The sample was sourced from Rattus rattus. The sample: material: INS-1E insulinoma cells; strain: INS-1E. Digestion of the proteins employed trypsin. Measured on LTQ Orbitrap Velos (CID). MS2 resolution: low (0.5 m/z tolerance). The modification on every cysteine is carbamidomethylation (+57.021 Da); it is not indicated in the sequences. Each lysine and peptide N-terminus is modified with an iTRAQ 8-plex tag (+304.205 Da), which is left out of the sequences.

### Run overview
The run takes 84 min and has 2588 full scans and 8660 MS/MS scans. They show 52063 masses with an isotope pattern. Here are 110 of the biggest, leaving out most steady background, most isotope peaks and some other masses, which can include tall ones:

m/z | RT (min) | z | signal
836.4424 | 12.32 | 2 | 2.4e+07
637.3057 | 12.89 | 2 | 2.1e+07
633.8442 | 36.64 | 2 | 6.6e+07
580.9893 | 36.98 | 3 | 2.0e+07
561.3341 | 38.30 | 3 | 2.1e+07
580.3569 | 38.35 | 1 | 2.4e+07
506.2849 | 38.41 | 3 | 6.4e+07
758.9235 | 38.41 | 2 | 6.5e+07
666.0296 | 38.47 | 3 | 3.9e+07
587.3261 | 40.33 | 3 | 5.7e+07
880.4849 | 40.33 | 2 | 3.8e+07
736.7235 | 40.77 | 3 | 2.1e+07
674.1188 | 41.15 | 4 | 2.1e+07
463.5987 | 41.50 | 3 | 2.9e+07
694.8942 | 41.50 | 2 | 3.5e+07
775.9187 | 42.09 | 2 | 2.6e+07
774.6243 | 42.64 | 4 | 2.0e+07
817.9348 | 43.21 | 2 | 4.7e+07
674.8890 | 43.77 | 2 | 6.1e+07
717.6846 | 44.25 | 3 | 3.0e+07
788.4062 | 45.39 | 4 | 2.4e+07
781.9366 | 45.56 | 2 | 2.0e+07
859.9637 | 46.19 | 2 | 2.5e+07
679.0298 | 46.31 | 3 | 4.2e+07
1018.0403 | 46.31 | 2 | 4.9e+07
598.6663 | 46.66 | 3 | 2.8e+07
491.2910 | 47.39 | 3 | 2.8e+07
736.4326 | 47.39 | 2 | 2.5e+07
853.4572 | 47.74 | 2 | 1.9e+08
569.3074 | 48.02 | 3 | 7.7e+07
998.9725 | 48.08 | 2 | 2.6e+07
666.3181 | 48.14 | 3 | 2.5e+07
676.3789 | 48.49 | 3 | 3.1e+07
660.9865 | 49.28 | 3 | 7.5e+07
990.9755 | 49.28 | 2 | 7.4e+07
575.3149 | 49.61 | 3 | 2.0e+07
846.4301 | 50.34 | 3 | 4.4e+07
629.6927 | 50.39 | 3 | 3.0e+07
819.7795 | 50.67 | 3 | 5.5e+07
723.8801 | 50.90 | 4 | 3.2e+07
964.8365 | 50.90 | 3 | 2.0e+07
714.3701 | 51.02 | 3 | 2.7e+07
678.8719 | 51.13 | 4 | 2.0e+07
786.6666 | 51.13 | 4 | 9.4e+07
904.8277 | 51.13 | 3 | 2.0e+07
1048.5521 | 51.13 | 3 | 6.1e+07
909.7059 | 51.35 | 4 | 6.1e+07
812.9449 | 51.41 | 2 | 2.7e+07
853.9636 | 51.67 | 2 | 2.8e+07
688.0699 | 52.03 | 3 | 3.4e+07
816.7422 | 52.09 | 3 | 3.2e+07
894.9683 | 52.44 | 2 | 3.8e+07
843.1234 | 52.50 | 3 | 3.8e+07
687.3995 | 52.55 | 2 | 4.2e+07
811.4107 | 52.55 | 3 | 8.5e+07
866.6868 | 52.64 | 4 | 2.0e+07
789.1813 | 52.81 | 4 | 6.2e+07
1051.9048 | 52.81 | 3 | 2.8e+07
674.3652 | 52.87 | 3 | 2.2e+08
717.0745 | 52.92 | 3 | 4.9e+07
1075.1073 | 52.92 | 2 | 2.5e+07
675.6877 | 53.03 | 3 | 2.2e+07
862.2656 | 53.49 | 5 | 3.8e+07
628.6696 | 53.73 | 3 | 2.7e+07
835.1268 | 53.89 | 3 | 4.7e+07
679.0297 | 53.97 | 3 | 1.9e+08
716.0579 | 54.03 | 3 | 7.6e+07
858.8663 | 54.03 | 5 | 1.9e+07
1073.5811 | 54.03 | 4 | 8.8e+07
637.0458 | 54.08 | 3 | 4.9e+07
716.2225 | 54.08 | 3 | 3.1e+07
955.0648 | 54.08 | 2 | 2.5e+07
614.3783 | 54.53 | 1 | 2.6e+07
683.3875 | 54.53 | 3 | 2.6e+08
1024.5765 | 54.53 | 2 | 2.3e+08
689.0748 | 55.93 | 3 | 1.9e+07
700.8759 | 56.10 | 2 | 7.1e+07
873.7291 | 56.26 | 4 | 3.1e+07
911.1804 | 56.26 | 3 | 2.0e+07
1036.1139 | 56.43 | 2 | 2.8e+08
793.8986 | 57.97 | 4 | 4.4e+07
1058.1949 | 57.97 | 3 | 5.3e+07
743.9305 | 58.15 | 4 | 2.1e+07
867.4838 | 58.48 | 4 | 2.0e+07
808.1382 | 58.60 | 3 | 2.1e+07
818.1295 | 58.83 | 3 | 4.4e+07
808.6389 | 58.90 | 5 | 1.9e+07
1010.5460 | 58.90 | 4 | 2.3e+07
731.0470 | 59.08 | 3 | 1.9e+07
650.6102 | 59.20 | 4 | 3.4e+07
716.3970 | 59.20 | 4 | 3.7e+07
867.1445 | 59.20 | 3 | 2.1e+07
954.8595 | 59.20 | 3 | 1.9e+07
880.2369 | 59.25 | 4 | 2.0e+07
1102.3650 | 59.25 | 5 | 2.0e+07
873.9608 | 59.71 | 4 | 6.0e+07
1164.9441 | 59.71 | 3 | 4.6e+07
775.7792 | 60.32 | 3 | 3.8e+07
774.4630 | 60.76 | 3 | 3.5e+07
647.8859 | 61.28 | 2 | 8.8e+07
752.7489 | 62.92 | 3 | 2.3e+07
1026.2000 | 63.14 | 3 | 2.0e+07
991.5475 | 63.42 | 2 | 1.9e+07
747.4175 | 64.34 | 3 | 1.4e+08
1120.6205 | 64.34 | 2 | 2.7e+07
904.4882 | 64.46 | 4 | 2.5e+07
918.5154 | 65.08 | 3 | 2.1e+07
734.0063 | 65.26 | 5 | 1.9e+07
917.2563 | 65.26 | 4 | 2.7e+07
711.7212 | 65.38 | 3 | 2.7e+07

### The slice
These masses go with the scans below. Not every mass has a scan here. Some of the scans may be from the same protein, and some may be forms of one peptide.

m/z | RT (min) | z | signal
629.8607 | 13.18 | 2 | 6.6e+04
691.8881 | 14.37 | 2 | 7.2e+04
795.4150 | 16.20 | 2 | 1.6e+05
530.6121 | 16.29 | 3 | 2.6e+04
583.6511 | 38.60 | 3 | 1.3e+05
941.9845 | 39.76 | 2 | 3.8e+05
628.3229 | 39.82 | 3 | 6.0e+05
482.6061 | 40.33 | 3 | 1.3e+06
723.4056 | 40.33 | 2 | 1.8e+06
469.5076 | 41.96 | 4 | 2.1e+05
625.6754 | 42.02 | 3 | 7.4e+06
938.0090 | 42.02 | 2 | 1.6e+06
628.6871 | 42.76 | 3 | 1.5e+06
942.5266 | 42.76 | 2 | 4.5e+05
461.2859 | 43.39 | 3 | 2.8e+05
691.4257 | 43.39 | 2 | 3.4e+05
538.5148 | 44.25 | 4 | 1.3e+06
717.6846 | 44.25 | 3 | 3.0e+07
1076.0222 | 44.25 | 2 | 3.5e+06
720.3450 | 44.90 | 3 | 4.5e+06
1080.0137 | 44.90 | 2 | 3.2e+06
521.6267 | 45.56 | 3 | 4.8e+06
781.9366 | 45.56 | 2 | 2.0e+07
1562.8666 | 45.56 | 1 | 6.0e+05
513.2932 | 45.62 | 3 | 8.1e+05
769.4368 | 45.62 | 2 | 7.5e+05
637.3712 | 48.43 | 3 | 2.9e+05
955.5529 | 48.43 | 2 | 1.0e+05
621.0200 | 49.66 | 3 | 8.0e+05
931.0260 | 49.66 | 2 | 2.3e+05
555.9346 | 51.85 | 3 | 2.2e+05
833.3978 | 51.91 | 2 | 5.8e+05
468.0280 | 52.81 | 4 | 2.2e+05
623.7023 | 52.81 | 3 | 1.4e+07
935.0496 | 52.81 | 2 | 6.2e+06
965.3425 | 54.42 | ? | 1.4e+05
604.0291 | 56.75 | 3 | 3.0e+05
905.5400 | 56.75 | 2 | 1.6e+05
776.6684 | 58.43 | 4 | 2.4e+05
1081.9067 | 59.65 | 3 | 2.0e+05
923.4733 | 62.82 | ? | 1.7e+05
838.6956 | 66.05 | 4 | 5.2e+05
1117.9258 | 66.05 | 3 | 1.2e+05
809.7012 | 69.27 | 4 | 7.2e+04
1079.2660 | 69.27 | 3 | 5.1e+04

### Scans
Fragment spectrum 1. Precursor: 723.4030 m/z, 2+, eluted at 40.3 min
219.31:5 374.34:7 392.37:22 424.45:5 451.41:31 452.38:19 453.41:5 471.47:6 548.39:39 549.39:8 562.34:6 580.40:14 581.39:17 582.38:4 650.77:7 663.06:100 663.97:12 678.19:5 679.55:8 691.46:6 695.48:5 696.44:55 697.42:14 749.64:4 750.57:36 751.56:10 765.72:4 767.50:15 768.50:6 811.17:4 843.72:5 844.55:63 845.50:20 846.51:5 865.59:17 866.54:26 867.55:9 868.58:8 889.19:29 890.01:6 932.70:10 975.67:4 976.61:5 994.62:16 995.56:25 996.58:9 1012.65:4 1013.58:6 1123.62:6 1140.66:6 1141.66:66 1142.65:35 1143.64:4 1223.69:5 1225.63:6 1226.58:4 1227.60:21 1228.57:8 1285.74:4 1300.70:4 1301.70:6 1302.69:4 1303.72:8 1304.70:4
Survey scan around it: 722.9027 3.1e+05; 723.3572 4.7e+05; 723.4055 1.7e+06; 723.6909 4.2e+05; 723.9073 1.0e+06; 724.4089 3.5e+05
Explained peaks: y1 at 451.41 | y2 at 580.40 | y3 at 679.55 | y4 at 750.57 | y5 at 865.59 | y6 at 994.62 | b1 at 452.38 | b2 at 581.39 | b3 at 696.44 | b4 at 767.50 | b5 at 866.54 | b6 at 995.56 | y2-H2O at 562.34 | y6-H2O at 976.61 | b1 13C at 453.41 | b2 13C at 582.38 | b3 13C at 697.42 | y4 13C at 751.56 | b4 13C at 768.50 | b5 13C at 867.55 | b6 13C at 996.58
Peptide matches:
1. FEDAVEK - 90%
Source protein: Coatomer subunit alpha (Copa, G3V6T1, Rattus norvegicus)

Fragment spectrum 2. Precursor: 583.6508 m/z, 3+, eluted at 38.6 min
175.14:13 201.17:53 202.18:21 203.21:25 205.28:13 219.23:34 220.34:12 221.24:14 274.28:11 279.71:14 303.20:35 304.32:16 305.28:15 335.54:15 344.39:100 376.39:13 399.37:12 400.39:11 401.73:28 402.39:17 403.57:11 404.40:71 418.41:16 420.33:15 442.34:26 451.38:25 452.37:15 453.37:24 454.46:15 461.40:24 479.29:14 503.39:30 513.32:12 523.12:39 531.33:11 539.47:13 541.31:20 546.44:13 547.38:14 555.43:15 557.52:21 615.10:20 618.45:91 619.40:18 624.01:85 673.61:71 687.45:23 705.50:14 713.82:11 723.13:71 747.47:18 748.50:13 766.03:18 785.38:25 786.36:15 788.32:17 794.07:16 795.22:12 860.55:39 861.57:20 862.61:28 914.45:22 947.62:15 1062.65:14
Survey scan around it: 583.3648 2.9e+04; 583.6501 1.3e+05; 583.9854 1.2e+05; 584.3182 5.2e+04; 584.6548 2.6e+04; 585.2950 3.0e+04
Explained peaks: y1 at 175.14 | y5 at 687.45 | y5++ at 344.39 | y6++ at 401.73 | y8++ at 523.12 | y10++ at 624.01 | y11++ at 673.61 | b1 at 404.40 | b2 at 503.39 | b3 at 618.45 | b4 at 705.50 | b6 at 947.62 | b7 at 1062.65 | b11++ at 788.32 | y3-NH3 at 442.34 | a1 at 376.39 | b3 13C at 619.40
Peptide matches:
1. VVDSIEDEVQRR - 99%
Source protein: Phenylalanine--tRNA ligase alpha subunit (Farsa, Q505J8, Rattus norvegicus)

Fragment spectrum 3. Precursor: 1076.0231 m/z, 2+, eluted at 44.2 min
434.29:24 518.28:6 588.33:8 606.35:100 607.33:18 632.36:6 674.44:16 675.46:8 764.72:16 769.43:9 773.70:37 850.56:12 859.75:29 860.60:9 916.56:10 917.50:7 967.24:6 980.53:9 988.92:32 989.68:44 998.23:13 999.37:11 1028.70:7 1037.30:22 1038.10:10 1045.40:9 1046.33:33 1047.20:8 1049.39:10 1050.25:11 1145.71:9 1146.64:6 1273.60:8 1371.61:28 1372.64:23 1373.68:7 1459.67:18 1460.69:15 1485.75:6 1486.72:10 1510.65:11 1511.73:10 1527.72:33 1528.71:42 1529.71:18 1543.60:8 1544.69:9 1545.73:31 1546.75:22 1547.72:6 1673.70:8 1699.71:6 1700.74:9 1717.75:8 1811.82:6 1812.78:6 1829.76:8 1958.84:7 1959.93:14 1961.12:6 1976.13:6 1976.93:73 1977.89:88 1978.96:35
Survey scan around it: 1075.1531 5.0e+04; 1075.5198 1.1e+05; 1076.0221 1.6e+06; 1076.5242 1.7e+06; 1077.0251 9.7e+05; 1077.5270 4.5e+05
Explained peaks: y12 at 1545.73 | y12++ at 773.70 | y14 at 1717.75 | y14++ at 859.75 | b1 at 434.29 | b3 at 606.35 | b4 at 769.43 | b5 at 916.56 | b8 at 1273.60 | b10 at 1459.67 | b14 at 1976.93 | b14++ at 988.92 | y5-H2O at 674.44 | y12-NH3 at 1528.71 | y14-H2O at 1699.71 | y14-NH3 at 1700.74 | y14-H2O++ at 850.56 | b3-H2O at 588.33 | b14-H2O at 1958.84 | b14-NH3 at 1959.93 | b3 13C at 607.33 | y5-H2O 13C at 675.46 | b5 13C at 917.50 | b10 13C at 1460.69 | y12-NH3 13C at 1529.71 | y12 13C at 1546.75 | b14-NH3 13C at 1961.12 | b14 13C at 1977.89
Peptide matches:
1. EGDYFTQQGEFRVDR - 99%
Source protein: dolichyl-diphosphooligosaccharide--protein glycotransferase (Stt3b, A0ABK0L9F4, Rattus norvegicus)

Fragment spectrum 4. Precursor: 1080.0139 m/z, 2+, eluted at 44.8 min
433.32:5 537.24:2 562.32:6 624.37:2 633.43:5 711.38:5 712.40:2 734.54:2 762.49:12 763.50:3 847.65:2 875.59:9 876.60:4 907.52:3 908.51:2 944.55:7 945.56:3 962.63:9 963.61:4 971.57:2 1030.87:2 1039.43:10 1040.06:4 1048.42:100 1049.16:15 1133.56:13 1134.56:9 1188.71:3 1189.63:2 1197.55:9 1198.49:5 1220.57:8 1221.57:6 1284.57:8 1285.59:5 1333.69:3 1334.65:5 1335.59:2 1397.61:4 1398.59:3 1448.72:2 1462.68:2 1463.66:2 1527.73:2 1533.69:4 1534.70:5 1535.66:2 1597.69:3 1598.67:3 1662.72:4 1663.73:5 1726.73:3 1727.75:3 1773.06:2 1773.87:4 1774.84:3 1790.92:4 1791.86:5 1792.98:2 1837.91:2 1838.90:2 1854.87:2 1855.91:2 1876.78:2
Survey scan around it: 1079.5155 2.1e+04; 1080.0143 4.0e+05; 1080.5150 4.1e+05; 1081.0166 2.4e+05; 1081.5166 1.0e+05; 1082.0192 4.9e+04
Explained peaks: y4 at 537.24 | y5 at 624.37 | y6 at 711.38 | y10 at 1197.55 | y11 at 1284.57 | y12 at 1397.61 | y14 at 1597.69 | y15 at 1726.73 | b1 at 433.32 | b2 at 562.32 | b3 at 633.43 | b4 at 762.49 | b5 at 875.59 | b6 at 962.63 | b8 at 1188.71 | b10 at 1448.72 | b6-H2O at 944.55 | y6 13C at 712.40 | b4 13C at 763.50 | b5 13C at 876.60 | b6 13C at 963.61 | b8 13C at 1189.63 | y10 13C at 1198.49 | y11 13C at 1285.59 | y12 13C at 1398.59 | y14 13C at 1598.67 | y15 13C at 1727.75
Peptide matches:
1. QEAELSPEM[+15.9949]ISSGSW[+31.9898]R - 85%
Source protein: Phenylalanine--tRNA ligase alpha subunit (Farsa, Q505J8, Rattus norvegicus)

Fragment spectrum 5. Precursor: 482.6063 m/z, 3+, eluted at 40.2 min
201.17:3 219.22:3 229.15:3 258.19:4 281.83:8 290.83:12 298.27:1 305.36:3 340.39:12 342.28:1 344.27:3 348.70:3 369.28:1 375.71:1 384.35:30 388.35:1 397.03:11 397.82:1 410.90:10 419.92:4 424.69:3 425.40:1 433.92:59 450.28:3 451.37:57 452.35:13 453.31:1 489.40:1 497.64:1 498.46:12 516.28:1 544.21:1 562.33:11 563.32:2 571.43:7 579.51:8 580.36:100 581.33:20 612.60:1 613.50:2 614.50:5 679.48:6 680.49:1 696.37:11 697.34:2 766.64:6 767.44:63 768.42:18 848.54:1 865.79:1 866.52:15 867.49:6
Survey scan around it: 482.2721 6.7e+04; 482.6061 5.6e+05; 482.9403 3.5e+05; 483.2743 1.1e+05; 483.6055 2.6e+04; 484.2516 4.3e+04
Same neutral mass as scan 1, in a different charge state and at about the same time. Shared peaks include scan 1's b3, b4, b5, y1, y2 and y3.
Explained peaks: y1 at 451.37 | y2 at 580.36 | y2++ at 290.83 | y3 at 679.48 | y3++ at 340.39 | b3 at 696.37 | b4 at 767.44 | b4++ at 384.35 | b5 at 866.52 | b5++ at 433.92 | b6++ at 498.46 | y2-H2O at 562.33 | y3 13C at 680.49 | b3 13C at 697.34 | b4 13C at 768.42 | b5 13C at 867.49
Peptide matches:
1. FEDAVEK - 99%
Source protein: Coatomer subunit alpha (Copa, G3V6T1, Rattus norvegicus)

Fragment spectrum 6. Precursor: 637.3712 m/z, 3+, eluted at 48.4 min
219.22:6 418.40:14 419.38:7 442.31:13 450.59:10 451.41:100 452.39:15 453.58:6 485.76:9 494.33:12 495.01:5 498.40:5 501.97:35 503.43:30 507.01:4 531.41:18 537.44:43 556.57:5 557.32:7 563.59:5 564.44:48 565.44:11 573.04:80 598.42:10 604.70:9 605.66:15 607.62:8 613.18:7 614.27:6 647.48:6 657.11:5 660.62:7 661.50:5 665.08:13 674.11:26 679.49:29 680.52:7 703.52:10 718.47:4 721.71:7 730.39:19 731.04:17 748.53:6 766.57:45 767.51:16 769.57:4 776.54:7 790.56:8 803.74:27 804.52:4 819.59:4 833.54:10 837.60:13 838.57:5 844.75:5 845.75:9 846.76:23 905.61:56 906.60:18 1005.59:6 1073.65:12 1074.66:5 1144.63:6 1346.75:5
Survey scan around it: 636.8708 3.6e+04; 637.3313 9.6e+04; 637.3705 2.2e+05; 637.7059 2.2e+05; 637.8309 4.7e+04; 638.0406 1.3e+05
Explained peaks: y1 at 451.41 | y2 at 564.44 | y3 at 679.49 | y4 at 766.57 | y5 at 837.60 | y7 at 1005.59 | y9++ at 604.70 | b1 at 418.40 | b2 at 531.41 | b4 at 703.52 | b5 at 790.56 | b6 at 905.61 | b7++ at 501.97 | b8 at 1073.65 | b8++ at 537.44 | b9 at 1144.63 | b9++ at 573.04 | b11 at 1346.75 | b11++ at 674.11 | b12++ at 730.39 | y4-H2O at 748.53 | y5-H2O at 819.59 | y7-H2O++ at 494.33 | b10-H2O++ at 607.62 | b11-H2O++ at 665.08 | a2 or y7++ at 503.43 | y1 13C at 452.39 | y2 13C at 565.44 | y3 13C at 680.52 | y4 13C at 767.51 | y5 13C at 838.57 | b6 13C at 906.60 | b8 13C at 1074.66
Peptide matches:
1. LLTASDPAASDLK - 99%
Source protein: SET binding protein 1 (Setbp1, A0A8I6A7F2, Rattus norvegicus)

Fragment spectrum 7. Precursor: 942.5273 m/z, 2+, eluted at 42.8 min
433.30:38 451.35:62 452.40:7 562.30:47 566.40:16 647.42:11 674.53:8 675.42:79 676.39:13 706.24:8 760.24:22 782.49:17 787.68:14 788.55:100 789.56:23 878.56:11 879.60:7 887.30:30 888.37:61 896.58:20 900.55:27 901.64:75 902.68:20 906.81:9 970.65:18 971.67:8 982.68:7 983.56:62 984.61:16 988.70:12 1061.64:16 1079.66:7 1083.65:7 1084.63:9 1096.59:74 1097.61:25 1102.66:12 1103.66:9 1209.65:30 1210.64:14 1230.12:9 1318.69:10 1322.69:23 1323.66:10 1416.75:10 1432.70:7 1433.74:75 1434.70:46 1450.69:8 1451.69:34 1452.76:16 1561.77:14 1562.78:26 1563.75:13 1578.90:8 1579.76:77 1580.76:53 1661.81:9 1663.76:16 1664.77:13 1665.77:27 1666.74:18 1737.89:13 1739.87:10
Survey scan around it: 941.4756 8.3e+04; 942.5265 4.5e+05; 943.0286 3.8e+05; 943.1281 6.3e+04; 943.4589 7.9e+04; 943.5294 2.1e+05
Explained peaks: y1 at 451.35 | y2 at 566.40 | y4 at 782.49 | y5 at 896.58 | y6 at 983.56 | y7 at 1096.59 | y8 at 1209.65 | y9 at 1322.69 | y10 at 1451.69 | b1 at 433.30 | b2 at 562.30 | b3 at 675.42 | b4 at 788.55 | b5 at 901.64 | b6 at 988.70 | b7 at 1102.66 | b9 at 1318.69 | b10 at 1433.74 | y5-H2O at 878.56 | y7-NH3 at 1079.66 | b6-H2O at 970.65 | b7-H2O at 1084.63 | b10-NH3 at 1416.75 | a3 at 647.42 | y1 13C at 452.40 | b3 13C at 676.39 | b4 13C at 789.56 | y5-H2O 13C at 879.60 | b5 13C at 902.68 | b6-H2O 13C at 971.67 | y6 13C at 984.61 | y7 13C at 1097.61 | b7 13C at 1103.66 | y8 13C at 1210.64 | y9 13C at 1323.66 | b10 13C at 1434.70 | y10 13C at 1452.76
Peptide matches:
1. QELILSNSEDK - 99%
Source protein: Coatomer subunit alpha (Copa, G3V6T1, Rattus norvegicus)

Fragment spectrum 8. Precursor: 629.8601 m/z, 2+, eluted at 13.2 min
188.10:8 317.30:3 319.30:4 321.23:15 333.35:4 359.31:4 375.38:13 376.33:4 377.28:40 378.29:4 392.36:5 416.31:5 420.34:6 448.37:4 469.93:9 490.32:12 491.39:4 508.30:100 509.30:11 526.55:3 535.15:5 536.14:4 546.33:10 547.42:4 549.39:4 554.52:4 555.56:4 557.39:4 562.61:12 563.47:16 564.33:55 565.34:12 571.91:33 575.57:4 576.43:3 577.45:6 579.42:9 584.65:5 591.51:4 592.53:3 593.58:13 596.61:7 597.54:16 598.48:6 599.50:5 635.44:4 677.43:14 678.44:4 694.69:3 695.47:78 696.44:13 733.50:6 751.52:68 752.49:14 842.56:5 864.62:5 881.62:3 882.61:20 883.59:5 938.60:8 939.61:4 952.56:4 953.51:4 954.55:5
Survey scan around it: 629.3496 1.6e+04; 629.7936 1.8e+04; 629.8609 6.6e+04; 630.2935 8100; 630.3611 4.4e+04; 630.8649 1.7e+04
Explained peaks: nothing assigned
Peptide matches: unidentified

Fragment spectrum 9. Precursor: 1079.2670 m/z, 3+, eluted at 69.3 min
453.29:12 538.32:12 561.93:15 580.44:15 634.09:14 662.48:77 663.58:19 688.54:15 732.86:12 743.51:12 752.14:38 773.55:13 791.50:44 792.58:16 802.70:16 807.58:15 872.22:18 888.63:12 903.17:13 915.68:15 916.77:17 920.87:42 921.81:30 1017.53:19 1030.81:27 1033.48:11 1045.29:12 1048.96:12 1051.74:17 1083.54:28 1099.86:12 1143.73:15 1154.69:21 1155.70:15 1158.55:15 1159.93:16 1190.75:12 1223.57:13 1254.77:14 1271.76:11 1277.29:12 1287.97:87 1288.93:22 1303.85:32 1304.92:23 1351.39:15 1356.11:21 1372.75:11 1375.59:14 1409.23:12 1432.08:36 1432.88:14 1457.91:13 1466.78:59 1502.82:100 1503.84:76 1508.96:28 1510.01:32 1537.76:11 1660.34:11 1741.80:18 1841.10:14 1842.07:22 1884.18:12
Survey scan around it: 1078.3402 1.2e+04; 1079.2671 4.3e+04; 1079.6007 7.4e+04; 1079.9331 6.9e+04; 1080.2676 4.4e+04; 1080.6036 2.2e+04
Explained peaks: y4 at 662.48 | y5 at 791.50 | y7 at 1083.54 | y8 at 1154.69 | y15++ at 903.17 | b5 at 802.70 | b6 at 915.68 | b7 at 1030.81 | b8 at 1190.75 | b9 at 1303.85 | b10 at 1432.08 | b11 at 1502.82 | b11++ at 752.14 | b15 at 1841.10 | b20++ at 1223.57 | b21++ at 1287.97 | y5-H2O at 773.55 | b15++ or y6 at 920.87 | y4 13C at 663.58 | y5 13C at 792.58 | y8 13C at 1155.70 | b9 13C at 1304.92 | b10 13C at 1432.88 | b11 13C at 1503.84
Peptide matches:
1. TLLGIIDCIQAPAAVLQAYEEPGGK - 99%
Source protein: Inositol 1,4,5-trisphosphate-gated calcium channel ITPR3 (Itpr3, Q63269, Rattus norvegicus)

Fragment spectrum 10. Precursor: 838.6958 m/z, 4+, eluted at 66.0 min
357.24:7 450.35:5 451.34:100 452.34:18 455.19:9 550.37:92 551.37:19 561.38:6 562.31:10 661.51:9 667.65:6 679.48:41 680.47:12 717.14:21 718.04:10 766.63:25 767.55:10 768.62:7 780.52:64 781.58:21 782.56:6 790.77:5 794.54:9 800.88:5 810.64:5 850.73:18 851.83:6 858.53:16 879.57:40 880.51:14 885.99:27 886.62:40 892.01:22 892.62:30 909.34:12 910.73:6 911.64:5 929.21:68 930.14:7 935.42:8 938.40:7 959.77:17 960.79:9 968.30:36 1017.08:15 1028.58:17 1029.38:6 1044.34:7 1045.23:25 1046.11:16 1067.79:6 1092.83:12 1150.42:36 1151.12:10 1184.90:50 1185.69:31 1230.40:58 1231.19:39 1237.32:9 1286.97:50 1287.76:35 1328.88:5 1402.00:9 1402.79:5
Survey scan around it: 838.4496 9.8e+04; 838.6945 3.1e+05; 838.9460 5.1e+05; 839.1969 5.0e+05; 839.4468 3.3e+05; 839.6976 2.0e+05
Explained peaks: y1 at 451.34 | y2 at 550.37 | y3 at 679.48 | y4 at 780.52 | y16++ at 1067.79 | y19++ at 1237.32 | b5 at 879.57 | b10++ at 717.14 | b14++ at 909.34 | b15++ at 959.77 | b17++ at 1092.83 | b18++ at 1150.42 | b19++ at 1230.40 | b20++ at 1286.97 | b22++ at 1402.00 | y3-H2O at 661.51 | y12-H2O++ at 858.53 | b12-H2O++ at 800.88 | b13-H2O++ at 850.73 | b11++ or b4 at 766.63 | y1 13C at 452.34 | y2 13C at 551.37 | y3 13C at 680.47 | y4 13C at 781.58 | b5 13C at 880.51
Peptide matches:
1. CTSLLPLEDVVSVVTHEDCITEVK - 99%
Source protein: Inositol 1,4,5-trisphosphate-gated calcium channel ITPR3 (Itpr3, Q63269, Rattus norvegicus)

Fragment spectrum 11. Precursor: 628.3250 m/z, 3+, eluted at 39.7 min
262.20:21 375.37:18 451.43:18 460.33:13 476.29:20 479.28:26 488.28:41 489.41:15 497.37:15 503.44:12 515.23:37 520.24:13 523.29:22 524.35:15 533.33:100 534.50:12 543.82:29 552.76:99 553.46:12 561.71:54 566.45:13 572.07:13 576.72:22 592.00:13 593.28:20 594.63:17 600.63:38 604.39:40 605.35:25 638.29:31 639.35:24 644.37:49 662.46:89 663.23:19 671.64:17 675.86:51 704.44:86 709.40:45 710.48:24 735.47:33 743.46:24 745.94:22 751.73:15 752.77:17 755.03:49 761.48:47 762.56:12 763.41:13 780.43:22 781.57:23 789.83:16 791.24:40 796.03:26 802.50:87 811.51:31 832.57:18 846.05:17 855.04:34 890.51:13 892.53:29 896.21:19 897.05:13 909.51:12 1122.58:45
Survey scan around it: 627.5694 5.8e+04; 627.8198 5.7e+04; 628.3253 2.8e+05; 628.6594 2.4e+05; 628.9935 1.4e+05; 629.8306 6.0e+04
Explained peaks: y2 at 262.20 | y3 at 375.37 | y4 at 476.29 | y5 at 533.33 | y6 at 662.46 | y8 at 890.51 | b6 at 892.53 | b7++ at 497.37 | b8 at 1122.58 | b8++ at 561.71 | b10++ at 675.86 | b12++ at 755.03 | b13++ at 811.51 | b14++ at 855.04 | y7-H2O at 743.46 | b7-H2O++ at 488.28 | b12-H2O++ at 745.94 | b13-H2O++ at 802.50 | b14-H2O++ at 846.05 | b4 or b11++ at 704.44 | y7 or y14++ at 761.48 | y5 13C at 534.50
Peptide matches:
1. GENVSTTEVEGTLSR - 99%
Source protein: Arachidonate--CoA ligase (Slc27a4, A6JTS4, Rattus norvegicus)

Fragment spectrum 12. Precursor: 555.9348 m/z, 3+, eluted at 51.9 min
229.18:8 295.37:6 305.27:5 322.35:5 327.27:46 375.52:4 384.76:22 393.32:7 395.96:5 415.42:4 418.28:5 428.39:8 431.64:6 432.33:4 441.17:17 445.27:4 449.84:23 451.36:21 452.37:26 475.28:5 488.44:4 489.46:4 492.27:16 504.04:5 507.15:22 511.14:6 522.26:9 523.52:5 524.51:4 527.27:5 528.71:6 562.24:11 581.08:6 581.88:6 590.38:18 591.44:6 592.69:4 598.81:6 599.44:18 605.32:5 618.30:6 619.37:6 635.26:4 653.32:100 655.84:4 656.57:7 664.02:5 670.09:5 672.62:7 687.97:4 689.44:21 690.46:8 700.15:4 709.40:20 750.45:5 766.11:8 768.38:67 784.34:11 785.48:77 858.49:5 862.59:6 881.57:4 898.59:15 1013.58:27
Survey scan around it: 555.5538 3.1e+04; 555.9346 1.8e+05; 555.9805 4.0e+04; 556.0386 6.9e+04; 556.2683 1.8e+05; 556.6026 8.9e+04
Explained peaks: y2 at 322.35 | y5 at 653.32 | y5++ at 327.27 | y6 at 768.38 | y6++ at 384.76 | y7++ at 441.17 | b1 at 452.37 | b3 at 656.57 | b4 at 785.48 | b5 at 898.59 | b5++ at 449.84 | b6 at 1013.58 | b6++ at 507.15 | b8-H2O++ at 590.38 | b2 or b8++ at 599.44
Peptide matches:
1. FFGEIDPSM[+15.9949]M[+15.9949]R - 99%
Source protein: Calcium voltage-gated channel auxiliary subunit alpha2delta 1 (Cacna2d1, A0A0G2K8L7, Rattus norvegicus)

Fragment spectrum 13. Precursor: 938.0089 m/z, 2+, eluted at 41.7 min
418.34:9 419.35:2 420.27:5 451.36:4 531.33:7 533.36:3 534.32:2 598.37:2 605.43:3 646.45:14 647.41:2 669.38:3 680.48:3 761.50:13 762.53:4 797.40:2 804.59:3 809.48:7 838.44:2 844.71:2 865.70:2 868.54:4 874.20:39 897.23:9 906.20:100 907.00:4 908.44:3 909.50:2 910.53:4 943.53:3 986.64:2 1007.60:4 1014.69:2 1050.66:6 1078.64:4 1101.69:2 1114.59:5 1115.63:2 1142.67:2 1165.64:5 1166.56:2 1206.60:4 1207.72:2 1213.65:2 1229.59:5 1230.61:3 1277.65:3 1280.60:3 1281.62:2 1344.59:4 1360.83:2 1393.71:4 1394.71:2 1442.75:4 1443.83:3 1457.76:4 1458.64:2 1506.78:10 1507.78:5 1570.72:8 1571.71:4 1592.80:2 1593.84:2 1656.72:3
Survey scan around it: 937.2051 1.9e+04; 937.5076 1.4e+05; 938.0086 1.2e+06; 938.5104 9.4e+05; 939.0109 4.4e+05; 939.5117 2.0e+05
Explained peaks: y1 at 451.36 | y2 at 598.37 | y3 at 669.38 | y4 at 797.40 | y5 at 868.54 | y7 at 1114.59 | y8 at 1229.59 | y9 at 1344.59 | y10 at 1457.76 | b1 at 418.34 | b2 at 531.33 | b3 at 646.45 | b4 at 761.50 | b5 at 908.44 | b6 at 1007.60 | b7 at 1078.64 | b8 at 1206.60 | b9 at 1277.65 | a7 at 1050.66 | b1 13C at 419.35 | b3 13C at 647.41 | b4 13C at 762.53 | b5 13C at 909.50 | y7 13C at 1115.63 | b8 13C at 1207.72 | y8 13C at 1230.61 | y10 13C at 1458.64
Peptide matches:
1. LIDDM[+15.9949]VAQAM[+15.9949]K - 99%
Source protein: Isocitrate dehydrogenase [NADP] cytoplasmic (Idh1, P41562, Rattus norvegicus)

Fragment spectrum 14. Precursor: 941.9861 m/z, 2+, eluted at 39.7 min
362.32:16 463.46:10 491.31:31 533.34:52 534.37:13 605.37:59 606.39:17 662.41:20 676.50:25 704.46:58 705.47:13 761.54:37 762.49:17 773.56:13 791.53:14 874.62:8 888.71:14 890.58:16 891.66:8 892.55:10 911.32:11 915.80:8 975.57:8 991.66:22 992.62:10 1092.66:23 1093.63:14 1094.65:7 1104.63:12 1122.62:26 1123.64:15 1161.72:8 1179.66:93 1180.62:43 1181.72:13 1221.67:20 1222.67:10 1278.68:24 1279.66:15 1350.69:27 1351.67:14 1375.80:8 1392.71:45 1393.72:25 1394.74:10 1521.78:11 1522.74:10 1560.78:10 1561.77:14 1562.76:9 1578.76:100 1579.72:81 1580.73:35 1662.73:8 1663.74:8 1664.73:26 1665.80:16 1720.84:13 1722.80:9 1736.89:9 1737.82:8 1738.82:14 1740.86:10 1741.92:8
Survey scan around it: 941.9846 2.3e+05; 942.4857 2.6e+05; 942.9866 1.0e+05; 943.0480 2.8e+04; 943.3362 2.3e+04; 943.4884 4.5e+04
The same neutral mass as scan 11, at another charge and at about the same time. Shared peaks include that scan's b6, b8, y5, y6 and y8.
Explained peaks: y5 at 533.34 | y6 at 662.41 | y7 at 761.54 | y8 at 890.58 | y9 at 991.66 | y10 at 1092.66 | y11 at 1179.66 | y12 at 1278.68 | y13 at 1392.71 | y14 at 1521.78 | b1 at 362.32 | b2 at 491.31 | b3 at 605.37 | b4 at 704.46 | b5 at 791.53 | b6 at 892.55 | b8 at 1122.62 | b9 at 1221.67 | b10 at 1350.69 | b5-H2O at 773.56 | b6-H2O at 874.62 | b7-H2O at 975.57 | b8-H2O at 1104.63 | a2 at 463.46 | a4 at 676.50 | y5 13C at 534.37 | b3 13C at 606.39 | b4 13C at 705.47 | y7 13C at 762.49 | y8 13C at 891.66 | y9 13C at 992.62 | y10 13C at 1093.63 | b8 13C at 1123.64 | y11 13C at 1180.62 | b9 13C at 1222.67 | y12 13C at 1279.66 | b10 13C at 1351.67 | y13 13C at 1393.72 | y14 13C at 1522.74
Peptide matches:
1. GENVSTTEVEGTLSR - 99%
Source protein: Arachidonate--CoA ligase (Slc27a4, A6JTS4, Rattus norvegicus)

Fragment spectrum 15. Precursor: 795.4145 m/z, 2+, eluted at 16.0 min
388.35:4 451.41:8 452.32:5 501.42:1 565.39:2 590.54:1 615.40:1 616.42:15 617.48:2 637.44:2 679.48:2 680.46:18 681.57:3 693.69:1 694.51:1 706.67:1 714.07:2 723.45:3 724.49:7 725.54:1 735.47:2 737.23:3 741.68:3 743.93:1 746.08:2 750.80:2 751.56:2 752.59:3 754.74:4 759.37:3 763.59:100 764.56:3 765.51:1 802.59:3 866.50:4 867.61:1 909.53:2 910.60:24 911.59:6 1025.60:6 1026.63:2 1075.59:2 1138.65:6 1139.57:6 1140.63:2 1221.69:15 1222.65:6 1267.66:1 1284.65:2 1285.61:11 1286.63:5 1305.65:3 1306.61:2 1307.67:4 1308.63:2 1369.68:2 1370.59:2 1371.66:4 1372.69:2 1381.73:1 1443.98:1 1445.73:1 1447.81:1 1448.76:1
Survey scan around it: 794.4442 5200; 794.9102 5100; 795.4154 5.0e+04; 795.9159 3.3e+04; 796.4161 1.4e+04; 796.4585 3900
Explained peaks: y1 at 451.41 | y3 at 637.44 | y4 at 724.49 | y6 at 910.60 | y7 at 1025.60 | y8 at 1138.65 | b1 at 452.32 | b3 at 680.46 | b5 at 866.50 | b8 at 1139.57 | b3 13C at 681.57 | y4 13C at 725.54 | b5 13C at 867.61 | y6 13C at 911.59 | y7 13C at 1026.63 | b8 13C at 1140.63
Peptide matches:
1. M[+15.9949]IDGESGEK - 99%
Source protein: Calcium voltage-gated channel auxiliary subunit alpha2delta 1 (Cacna2d1, A0A0G2K8L7, Rattus norvegicus)

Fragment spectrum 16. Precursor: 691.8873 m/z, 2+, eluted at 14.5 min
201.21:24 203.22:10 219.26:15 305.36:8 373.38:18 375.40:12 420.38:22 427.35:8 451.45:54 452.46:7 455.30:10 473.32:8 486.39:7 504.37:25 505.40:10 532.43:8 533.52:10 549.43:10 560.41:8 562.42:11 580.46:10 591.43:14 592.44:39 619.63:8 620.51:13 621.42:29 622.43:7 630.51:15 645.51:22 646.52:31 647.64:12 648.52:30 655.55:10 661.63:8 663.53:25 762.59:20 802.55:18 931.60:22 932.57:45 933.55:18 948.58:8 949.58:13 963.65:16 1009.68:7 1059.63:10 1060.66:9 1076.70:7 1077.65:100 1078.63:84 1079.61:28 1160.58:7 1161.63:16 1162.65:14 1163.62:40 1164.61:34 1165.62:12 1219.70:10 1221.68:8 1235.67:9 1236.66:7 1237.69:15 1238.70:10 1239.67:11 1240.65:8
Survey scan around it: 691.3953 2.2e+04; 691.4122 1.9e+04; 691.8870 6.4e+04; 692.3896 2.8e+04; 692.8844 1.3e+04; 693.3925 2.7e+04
Explained peaks: y1 at 451.45 | y4 at 762.59 | y6 at 963.65 | b1 at 420.38 | b3 at 621.42 | b6 at 932.57 | y2-NH3 at 549.43 | y3-NH3 at 648.52 | y6-H2O++ at 473.32 | y1 13C at 452.46 | b3 13C at 622.43 | b6 13C at 933.55
Peptide matches:
1. DSNPVDK - 75%
Source protein: Dedicator of cytokinesis 7 (Dock7, A0A8I6ACL2, Rattus norvegicus), if the peptide is right

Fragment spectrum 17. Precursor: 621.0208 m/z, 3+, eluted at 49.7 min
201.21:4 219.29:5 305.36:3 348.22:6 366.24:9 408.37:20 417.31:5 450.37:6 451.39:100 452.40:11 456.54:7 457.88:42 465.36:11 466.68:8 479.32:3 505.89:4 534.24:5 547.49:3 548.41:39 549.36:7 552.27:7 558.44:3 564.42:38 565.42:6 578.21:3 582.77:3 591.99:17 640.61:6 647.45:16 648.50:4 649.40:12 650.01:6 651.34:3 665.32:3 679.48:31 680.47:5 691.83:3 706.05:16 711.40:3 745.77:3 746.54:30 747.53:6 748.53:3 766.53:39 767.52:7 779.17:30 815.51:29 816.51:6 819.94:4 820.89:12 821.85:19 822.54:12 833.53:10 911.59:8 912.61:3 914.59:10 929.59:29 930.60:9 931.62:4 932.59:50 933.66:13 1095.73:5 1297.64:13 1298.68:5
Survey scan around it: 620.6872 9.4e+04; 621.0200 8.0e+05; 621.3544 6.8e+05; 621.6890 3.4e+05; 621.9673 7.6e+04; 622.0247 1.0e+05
Explained peaks: y1 at 451.39 | y2 at 564.42 | y3 at 679.48 | y4 at 766.53 | y5 at 929.59 | y5++ at 465.36 | y7++ at 558.44 | b4 at 647.45 | b5 at 746.54 | b6 at 833.53 | b6++ at 417.31 | b7 at 932.59 | b8 at 1095.73 | b9++ at 591.99 | b10 at 1297.64 | b10++ at 649.40 | y2-NH3 at 547.49 | y5-H2O at 911.59 | y6-H2O++ at 505.89 | b6-H2O at 815.51 | b6-H2O++ at 408.37 | b7-H2O at 914.59 | b7-H2O++ at 457.88 | a1 at 348.22 | b3 or b8++ at 548.41 | b11++ or y10-H2O++ at 706.05 | y1 13C at 452.40 | y2 13C at 565.42 | y3 13C at 680.47 | b5 13C at 747.53 | y4 13C at 767.52 | b6-H2O 13C at 816.51 | y5 13C at 930.60 | b7 13C at 933.66 | b10 13C at 1298.68
Peptide matches:
1. AGDVVSVYSDIK - 99%
Source protein: NOL1/NOP2/Sun domain family, member 6 (Predicted) (Nsun6, F7ENF9, Rattus norvegicus)

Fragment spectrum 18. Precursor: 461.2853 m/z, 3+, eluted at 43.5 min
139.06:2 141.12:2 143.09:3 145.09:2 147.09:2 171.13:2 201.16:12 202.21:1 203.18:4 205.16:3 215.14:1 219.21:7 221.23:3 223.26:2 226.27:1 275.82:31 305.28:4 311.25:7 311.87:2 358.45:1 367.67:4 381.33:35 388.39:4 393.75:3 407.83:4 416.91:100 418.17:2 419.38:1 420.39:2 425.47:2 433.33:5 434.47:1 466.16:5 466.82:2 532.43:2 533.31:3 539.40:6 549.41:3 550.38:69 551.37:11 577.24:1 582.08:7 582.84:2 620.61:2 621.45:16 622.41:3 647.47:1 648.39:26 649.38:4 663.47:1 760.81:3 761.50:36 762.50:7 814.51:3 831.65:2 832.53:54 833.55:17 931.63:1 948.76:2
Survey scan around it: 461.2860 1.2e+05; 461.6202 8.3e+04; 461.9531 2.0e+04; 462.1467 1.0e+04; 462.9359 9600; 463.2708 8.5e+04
Explained peaks: y2 at 550.38 | y2++ at 275.82 | y3 at 621.45 | y3++ at 311.25 | b2 at 533.31 | b3 at 648.39 | b4 at 761.50 | b4++ at 381.33 | b5 at 832.53 | b5++ at 416.91 | y1-H2O at 433.33 | b5-H2O at 814.51 | b5-H2O++ at 407.83 | y1-H2O 13C at 434.47 | y2 13C at 551.37 | y3 13C at 622.41 | b3 13C at 649.38 | b4 13C at 762.50 | b5 13C at 833.55
Peptide matches:
1. DLDLAVK - 90%
Source protein: Tetratricopeptide repeat protein 38 (Ttc38, D4ACL2, Rattus norvegicus)

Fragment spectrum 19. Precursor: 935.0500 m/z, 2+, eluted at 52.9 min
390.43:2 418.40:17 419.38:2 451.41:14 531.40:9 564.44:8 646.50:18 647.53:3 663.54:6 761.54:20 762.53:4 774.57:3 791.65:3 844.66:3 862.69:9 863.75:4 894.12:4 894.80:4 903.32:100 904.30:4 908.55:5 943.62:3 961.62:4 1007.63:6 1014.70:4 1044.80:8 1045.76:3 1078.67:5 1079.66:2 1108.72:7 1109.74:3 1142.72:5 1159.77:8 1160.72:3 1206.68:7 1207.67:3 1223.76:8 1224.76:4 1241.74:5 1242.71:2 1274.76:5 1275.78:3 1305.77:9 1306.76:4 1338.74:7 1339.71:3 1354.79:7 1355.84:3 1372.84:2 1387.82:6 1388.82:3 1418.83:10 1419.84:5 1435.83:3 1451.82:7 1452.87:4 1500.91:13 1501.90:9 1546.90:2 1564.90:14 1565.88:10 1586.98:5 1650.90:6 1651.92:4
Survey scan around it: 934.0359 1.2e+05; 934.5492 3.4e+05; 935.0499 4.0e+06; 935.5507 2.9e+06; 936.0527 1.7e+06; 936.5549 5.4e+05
Explained peaks: y1 at 451.41 | y2 at 564.44 | y3 at 663.54 | y4 at 791.65 | y5 at 862.69 | y6 at 961.62 | y7 at 1108.72 | y8 at 1223.76 | y9 at 1338.74 | y10 at 1451.82 | b1 at 418.40 | b2 at 531.40 | b3 at 646.50 | b4 at 761.54 | b5 at 908.55 | b6 at 1007.63 | b7 at 1078.67 | b8 at 1206.68 | b9 at 1305.77 | b10 at 1418.83 | y4-NH3 at 774.57 | y5-H2O at 844.66 | a1 at 390.43 | b1 13C at 419.38 | b3 13C at 647.53 | b4 13C at 762.53 | y5 13C at 863.75 | b7 13C at 1079.66 | y7 13C at 1109.74 | b8 13C at 1207.67 | y8 13C at 1224.76 | b9 13C at 1306.76 | y9 13C at 1339.71 | b10 13C at 1419.84 | y10 13C at 1452.87
Peptide matches:
1. LIDDM[+15.9949]VAQVLK - 99%
Source protein: Isocitrate dehydrogenase [NADP], mitochondrial (Idh2, P56574, Rattus norvegicus)

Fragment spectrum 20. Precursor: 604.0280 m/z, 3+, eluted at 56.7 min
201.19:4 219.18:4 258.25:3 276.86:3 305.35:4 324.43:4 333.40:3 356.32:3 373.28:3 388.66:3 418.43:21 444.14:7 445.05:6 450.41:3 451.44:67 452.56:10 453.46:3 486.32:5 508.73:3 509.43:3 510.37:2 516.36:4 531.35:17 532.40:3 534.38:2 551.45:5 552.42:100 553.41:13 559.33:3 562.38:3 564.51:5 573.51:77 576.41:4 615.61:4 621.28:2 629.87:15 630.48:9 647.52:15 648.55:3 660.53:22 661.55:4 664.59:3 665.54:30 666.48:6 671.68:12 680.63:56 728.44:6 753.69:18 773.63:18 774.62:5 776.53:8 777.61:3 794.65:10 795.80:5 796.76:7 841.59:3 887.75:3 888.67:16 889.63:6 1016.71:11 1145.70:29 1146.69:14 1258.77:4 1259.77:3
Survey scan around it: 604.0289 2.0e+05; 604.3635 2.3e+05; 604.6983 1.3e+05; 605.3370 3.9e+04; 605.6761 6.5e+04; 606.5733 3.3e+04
Explained peaks: y1 at 451.44 | y2 at 552.42 | y2++ at 276.86 | y3 at 665.54 | y3++ at 333.40 | y4 at 794.65 | b1 at 418.43 | b2 at 531.35 | b3 at 660.53 | b4 at 773.63 | b5 at 888.67 | b6 at 1016.71 | b7 at 1145.70 | b7++ at 573.51 | b8 at 1258.77 | b8++ at 629.87 | b9++ at 680.63 | y2-H2O at 534.38 | y3-H2O at 647.52 | y4-H2O at 776.53 | b7-H2O++ at 564.51 | b9-H2O++ at 671.68 | y1 13C at 452.56 | b2 13C at 532.40 | y2 13C at 553.41 | b3 13C at 661.55 | y3 13C at 666.48 | b4 13C at 774.62 | y4 13C at 795.80 | b5 13C at 889.63 | b7 13C at 1146.69 | b8 13C at 1259.77
Peptide matches:
1. ILELDQELTK - 99%
Source protein: DNA repair protein RAD50 (Rad50, Q9JIL8, Rattus norvegicus)

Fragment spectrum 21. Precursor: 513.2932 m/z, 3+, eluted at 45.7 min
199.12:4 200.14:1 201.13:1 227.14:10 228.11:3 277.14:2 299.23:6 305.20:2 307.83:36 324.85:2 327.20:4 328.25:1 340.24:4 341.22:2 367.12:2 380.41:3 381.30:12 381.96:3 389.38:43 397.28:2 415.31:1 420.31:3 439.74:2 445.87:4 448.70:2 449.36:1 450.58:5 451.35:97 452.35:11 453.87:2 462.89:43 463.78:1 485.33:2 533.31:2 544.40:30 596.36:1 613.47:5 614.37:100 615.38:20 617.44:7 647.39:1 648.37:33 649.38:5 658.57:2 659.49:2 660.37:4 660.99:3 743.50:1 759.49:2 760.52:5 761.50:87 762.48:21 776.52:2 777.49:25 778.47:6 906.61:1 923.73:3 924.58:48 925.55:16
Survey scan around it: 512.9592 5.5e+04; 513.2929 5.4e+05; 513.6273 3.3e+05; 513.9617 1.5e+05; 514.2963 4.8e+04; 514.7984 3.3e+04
Explained peaks: y1 at 451.35 | y2 at 614.37 | y2++ at 307.83 | y3 at 777.49 | y3++ at 389.38 | y4++ at 445.87 | b1 at 420.31 | b3 at 648.37 | b4 at 761.50 | b4++ at 381.30 | b5 at 924.58 | b5++ at 462.89 | b6++ at 544.40 | y3-NH3 at 760.52 | y1 13C at 452.35 | y2 13C at 615.38 | b3 13C at 649.38 | b4 13C at 762.48 | y3 13C at 778.47 | b5 13C at 925.55
Peptide matches:
1. DLDIYYK - 99%
Source protein: DNA repair protein RAD50 (Rad50, Q9JIL8, Rattus norvegicus)

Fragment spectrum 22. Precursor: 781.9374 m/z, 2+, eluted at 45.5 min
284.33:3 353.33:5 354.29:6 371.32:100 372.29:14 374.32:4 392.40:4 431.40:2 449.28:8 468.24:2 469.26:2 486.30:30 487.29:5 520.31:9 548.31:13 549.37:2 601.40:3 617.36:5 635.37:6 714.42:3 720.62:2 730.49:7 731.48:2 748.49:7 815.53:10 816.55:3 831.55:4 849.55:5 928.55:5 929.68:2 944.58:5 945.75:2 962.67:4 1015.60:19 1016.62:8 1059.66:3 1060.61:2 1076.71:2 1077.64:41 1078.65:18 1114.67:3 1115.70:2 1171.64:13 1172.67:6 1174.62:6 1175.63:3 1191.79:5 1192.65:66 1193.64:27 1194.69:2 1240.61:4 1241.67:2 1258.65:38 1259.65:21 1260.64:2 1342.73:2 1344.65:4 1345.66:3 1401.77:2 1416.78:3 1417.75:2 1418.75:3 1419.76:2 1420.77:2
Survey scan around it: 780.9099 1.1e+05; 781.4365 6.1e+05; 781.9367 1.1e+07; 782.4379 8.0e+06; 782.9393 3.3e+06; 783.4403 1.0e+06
Explained peaks: y3 at 371.32 | y4 at 486.30 | y5 at 601.40 | y6 at 714.42 | y7 at 815.53 | y8 at 928.55 | y9 at 1015.60 | y10 at 1114.67 | y11 at 1171.64 | b1 at 392.40 | b2 at 449.28 | b3 at 548.31 | b4 at 635.37 | b5 at 748.49 | b6 at 849.55 | b7 at 962.67 | b8 at 1077.64 | b9 at 1192.65 | y3-H2O at 353.33 | y3-NH3 at 354.29 | y4-H2O at 468.24 | b2-H2O at 431.40 | b4-H2O at 617.36 | b5-H2O at 730.49 | b6-H2O at 831.55 | b7-H2O at 944.58 | b8-H2O at 1059.66 | b9-H2O at 1174.62 | a3 at 520.31 | a5 at 720.62 | y3 13C at 372.29 | y4 13C at 487.29 | b3 13C at 549.37 | y7 13C at 816.55 | y8 13C at 929.68 | b7-H2O 13C at 945.75 | y9 13C at 1016.62 | b8 13C at 1078.65 | y10 13C at 1115.70 | y11 13C at 1172.67 | b9-H2O 13C at 1175.63 | b9 13C at 1193.64
Peptide matches:
1. SGVSITIDDPVR - 99%
Source protein: Apoptotic chromatin condensation inducer in the nucleus (Acin1, E9PST5, Rattus norvegicus)

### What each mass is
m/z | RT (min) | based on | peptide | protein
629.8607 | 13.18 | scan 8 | unknown | -
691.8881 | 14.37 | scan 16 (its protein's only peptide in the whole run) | DSNPVDK (uncertain) | Dock7, if the peptide is right (rests on one peptide)
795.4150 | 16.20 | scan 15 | M[+15.9949]IDGESGEK | Cacna2d1
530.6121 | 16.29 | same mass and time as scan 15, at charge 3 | M[+15.9949]IDGESGEK | Cacna2d1
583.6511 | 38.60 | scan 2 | VVDSIEDEVQRR | Farsa
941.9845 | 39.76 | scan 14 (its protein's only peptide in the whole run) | GENVSTTEVEGTLSR | Slc27a4 (rests on one peptide)
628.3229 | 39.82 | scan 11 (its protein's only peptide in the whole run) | GENVSTTEVEGTLSR | Slc27a4 (rests on one peptide)
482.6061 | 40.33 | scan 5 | FEDAVEK | Copa
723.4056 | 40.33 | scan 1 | FEDAVEK | Copa
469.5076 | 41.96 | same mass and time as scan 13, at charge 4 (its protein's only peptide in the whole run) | LIDDM[+15.9949]VAQAM[+15.9949]K | Idh1 (rests on one peptide)
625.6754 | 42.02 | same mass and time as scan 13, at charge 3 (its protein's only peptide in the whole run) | LIDDM[+15.9949]VAQAM[+15.9949]K | Idh1 (rests on one peptide)
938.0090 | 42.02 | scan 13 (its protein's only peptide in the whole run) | LIDDM[+15.9949]VAQAM[+15.9949]K | Idh1 (rests on one peptide)
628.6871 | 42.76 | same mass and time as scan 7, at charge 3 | QELILSNSEDK | Copa
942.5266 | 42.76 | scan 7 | QELILSNSEDK | Copa
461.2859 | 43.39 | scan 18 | DLDLAVK | Ttc38
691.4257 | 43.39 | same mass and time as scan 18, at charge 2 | DLDLAVK | Ttc38
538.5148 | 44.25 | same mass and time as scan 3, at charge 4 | EGDYFTQQGEFRVDR | Stt3b
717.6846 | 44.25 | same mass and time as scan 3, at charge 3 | EGDYFTQQGEFRVDR | Stt3b
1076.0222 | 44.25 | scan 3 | EGDYFTQQGEFRVDR | Stt3b
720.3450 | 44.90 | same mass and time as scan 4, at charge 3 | QEAELSPEM[+15.9949]ISSGSW[+31.9898]R | Farsa
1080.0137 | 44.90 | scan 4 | QEAELSPEM[+15.9949]ISSGSW[+31.9898]R | Farsa
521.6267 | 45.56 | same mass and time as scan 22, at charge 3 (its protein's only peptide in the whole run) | SGVSITIDDPVR | Acin1 (rests on one peptide)
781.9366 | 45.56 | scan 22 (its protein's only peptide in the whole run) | SGVSITIDDPVR | Acin1 (rests on one peptide)
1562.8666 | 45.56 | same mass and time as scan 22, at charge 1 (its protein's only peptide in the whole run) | SGVSITIDDPVR | Acin1 (rests on one peptide)
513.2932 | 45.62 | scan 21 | DLDIYYK | Rad50
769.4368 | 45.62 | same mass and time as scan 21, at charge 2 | DLDIYYK | Rad50
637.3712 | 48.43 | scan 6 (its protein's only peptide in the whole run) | LLTASDPAASDLK | Setbp1 (rests on one peptide)
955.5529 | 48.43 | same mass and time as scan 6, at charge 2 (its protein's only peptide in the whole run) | LLTASDPAASDLK | Setbp1 (rests on one peptide)
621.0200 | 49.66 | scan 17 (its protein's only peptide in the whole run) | AGDVVSVYSDIK | Nsun6 (rests on one peptide)
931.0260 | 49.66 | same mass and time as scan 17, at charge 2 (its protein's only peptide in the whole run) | AGDVVSVYSDIK | Nsun6 (rests on one peptide)
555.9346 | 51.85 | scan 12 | FFGEIDPSM[+15.9949]M[+15.9949]R | Cacna2d1
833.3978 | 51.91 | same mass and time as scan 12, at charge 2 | FFGEIDPSM[+15.9949]M[+15.9949]R | Cacna2d1
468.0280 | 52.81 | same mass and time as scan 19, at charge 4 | LIDDM[+15.9949]VAQVLK | Idh2
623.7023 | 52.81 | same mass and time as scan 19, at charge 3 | LIDDM[+15.9949]VAQVLK | Idh2
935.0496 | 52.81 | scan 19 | LIDDM[+15.9949]VAQVLK | Idh2
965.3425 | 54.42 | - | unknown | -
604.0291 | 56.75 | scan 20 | ILELDQELTK | Rad50
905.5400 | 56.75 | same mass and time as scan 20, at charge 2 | ILELDQELTK | Rad50
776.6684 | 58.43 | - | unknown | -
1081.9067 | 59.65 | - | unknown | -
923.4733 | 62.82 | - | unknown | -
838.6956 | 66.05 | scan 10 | CTSLLPLEDVVSVVTHEDCITEVK | Itpr3
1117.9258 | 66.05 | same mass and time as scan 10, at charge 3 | CTSLLPLEDVVSVVTHEDCITEVK | Itpr3
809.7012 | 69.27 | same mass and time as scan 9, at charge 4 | TLLGIIDCIQAPAAVLQAYEEPGGK | Itpr3
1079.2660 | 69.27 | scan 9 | TLLGIIDCIQAPAAVLQAYEEPGGK | Itpr3

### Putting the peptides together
- Scans 1, 5 and 7: 2 peptides of Coatomer subunit alpha (Copa, G3V6T1, Rattus norvegicus). These scans cover residues 264-274 and 1025-1031 of its 1227 residues.
- Scans 2 and 4: 2 peptides of Phenylalanine--tRNA ligase alpha subunit (Farsa, Q505J8, Rattus norvegicus). These scans cover residues 128-139 and 188-203 of its 508 residues.
- Scans 9 and 10: 2 peptides of Inositol 1,4,5-trisphosphate-gated calcium channel ITPR3 (Itpr3, Q63269, Rattus norvegicus). These scans cover residues 887-911 and 1387-1410 of its 2670 residues.
- Scans 12 and 15: 2 peptides of Calcium voltage-gated channel auxiliary subunit alpha2delta 1 (Cacna2d1, A0A0G2K8L7, Rattus norvegicus). These scans cover residues 578-586 and 874-884 of its 1103 residues.
- Scans 20 and 21: 2 peptides of DNA repair protein RAD50 (Rad50, Q9JIL8, Rattus norvegicus). These scans cover residues 474-483 and 1120-1126 of its 1312 residues.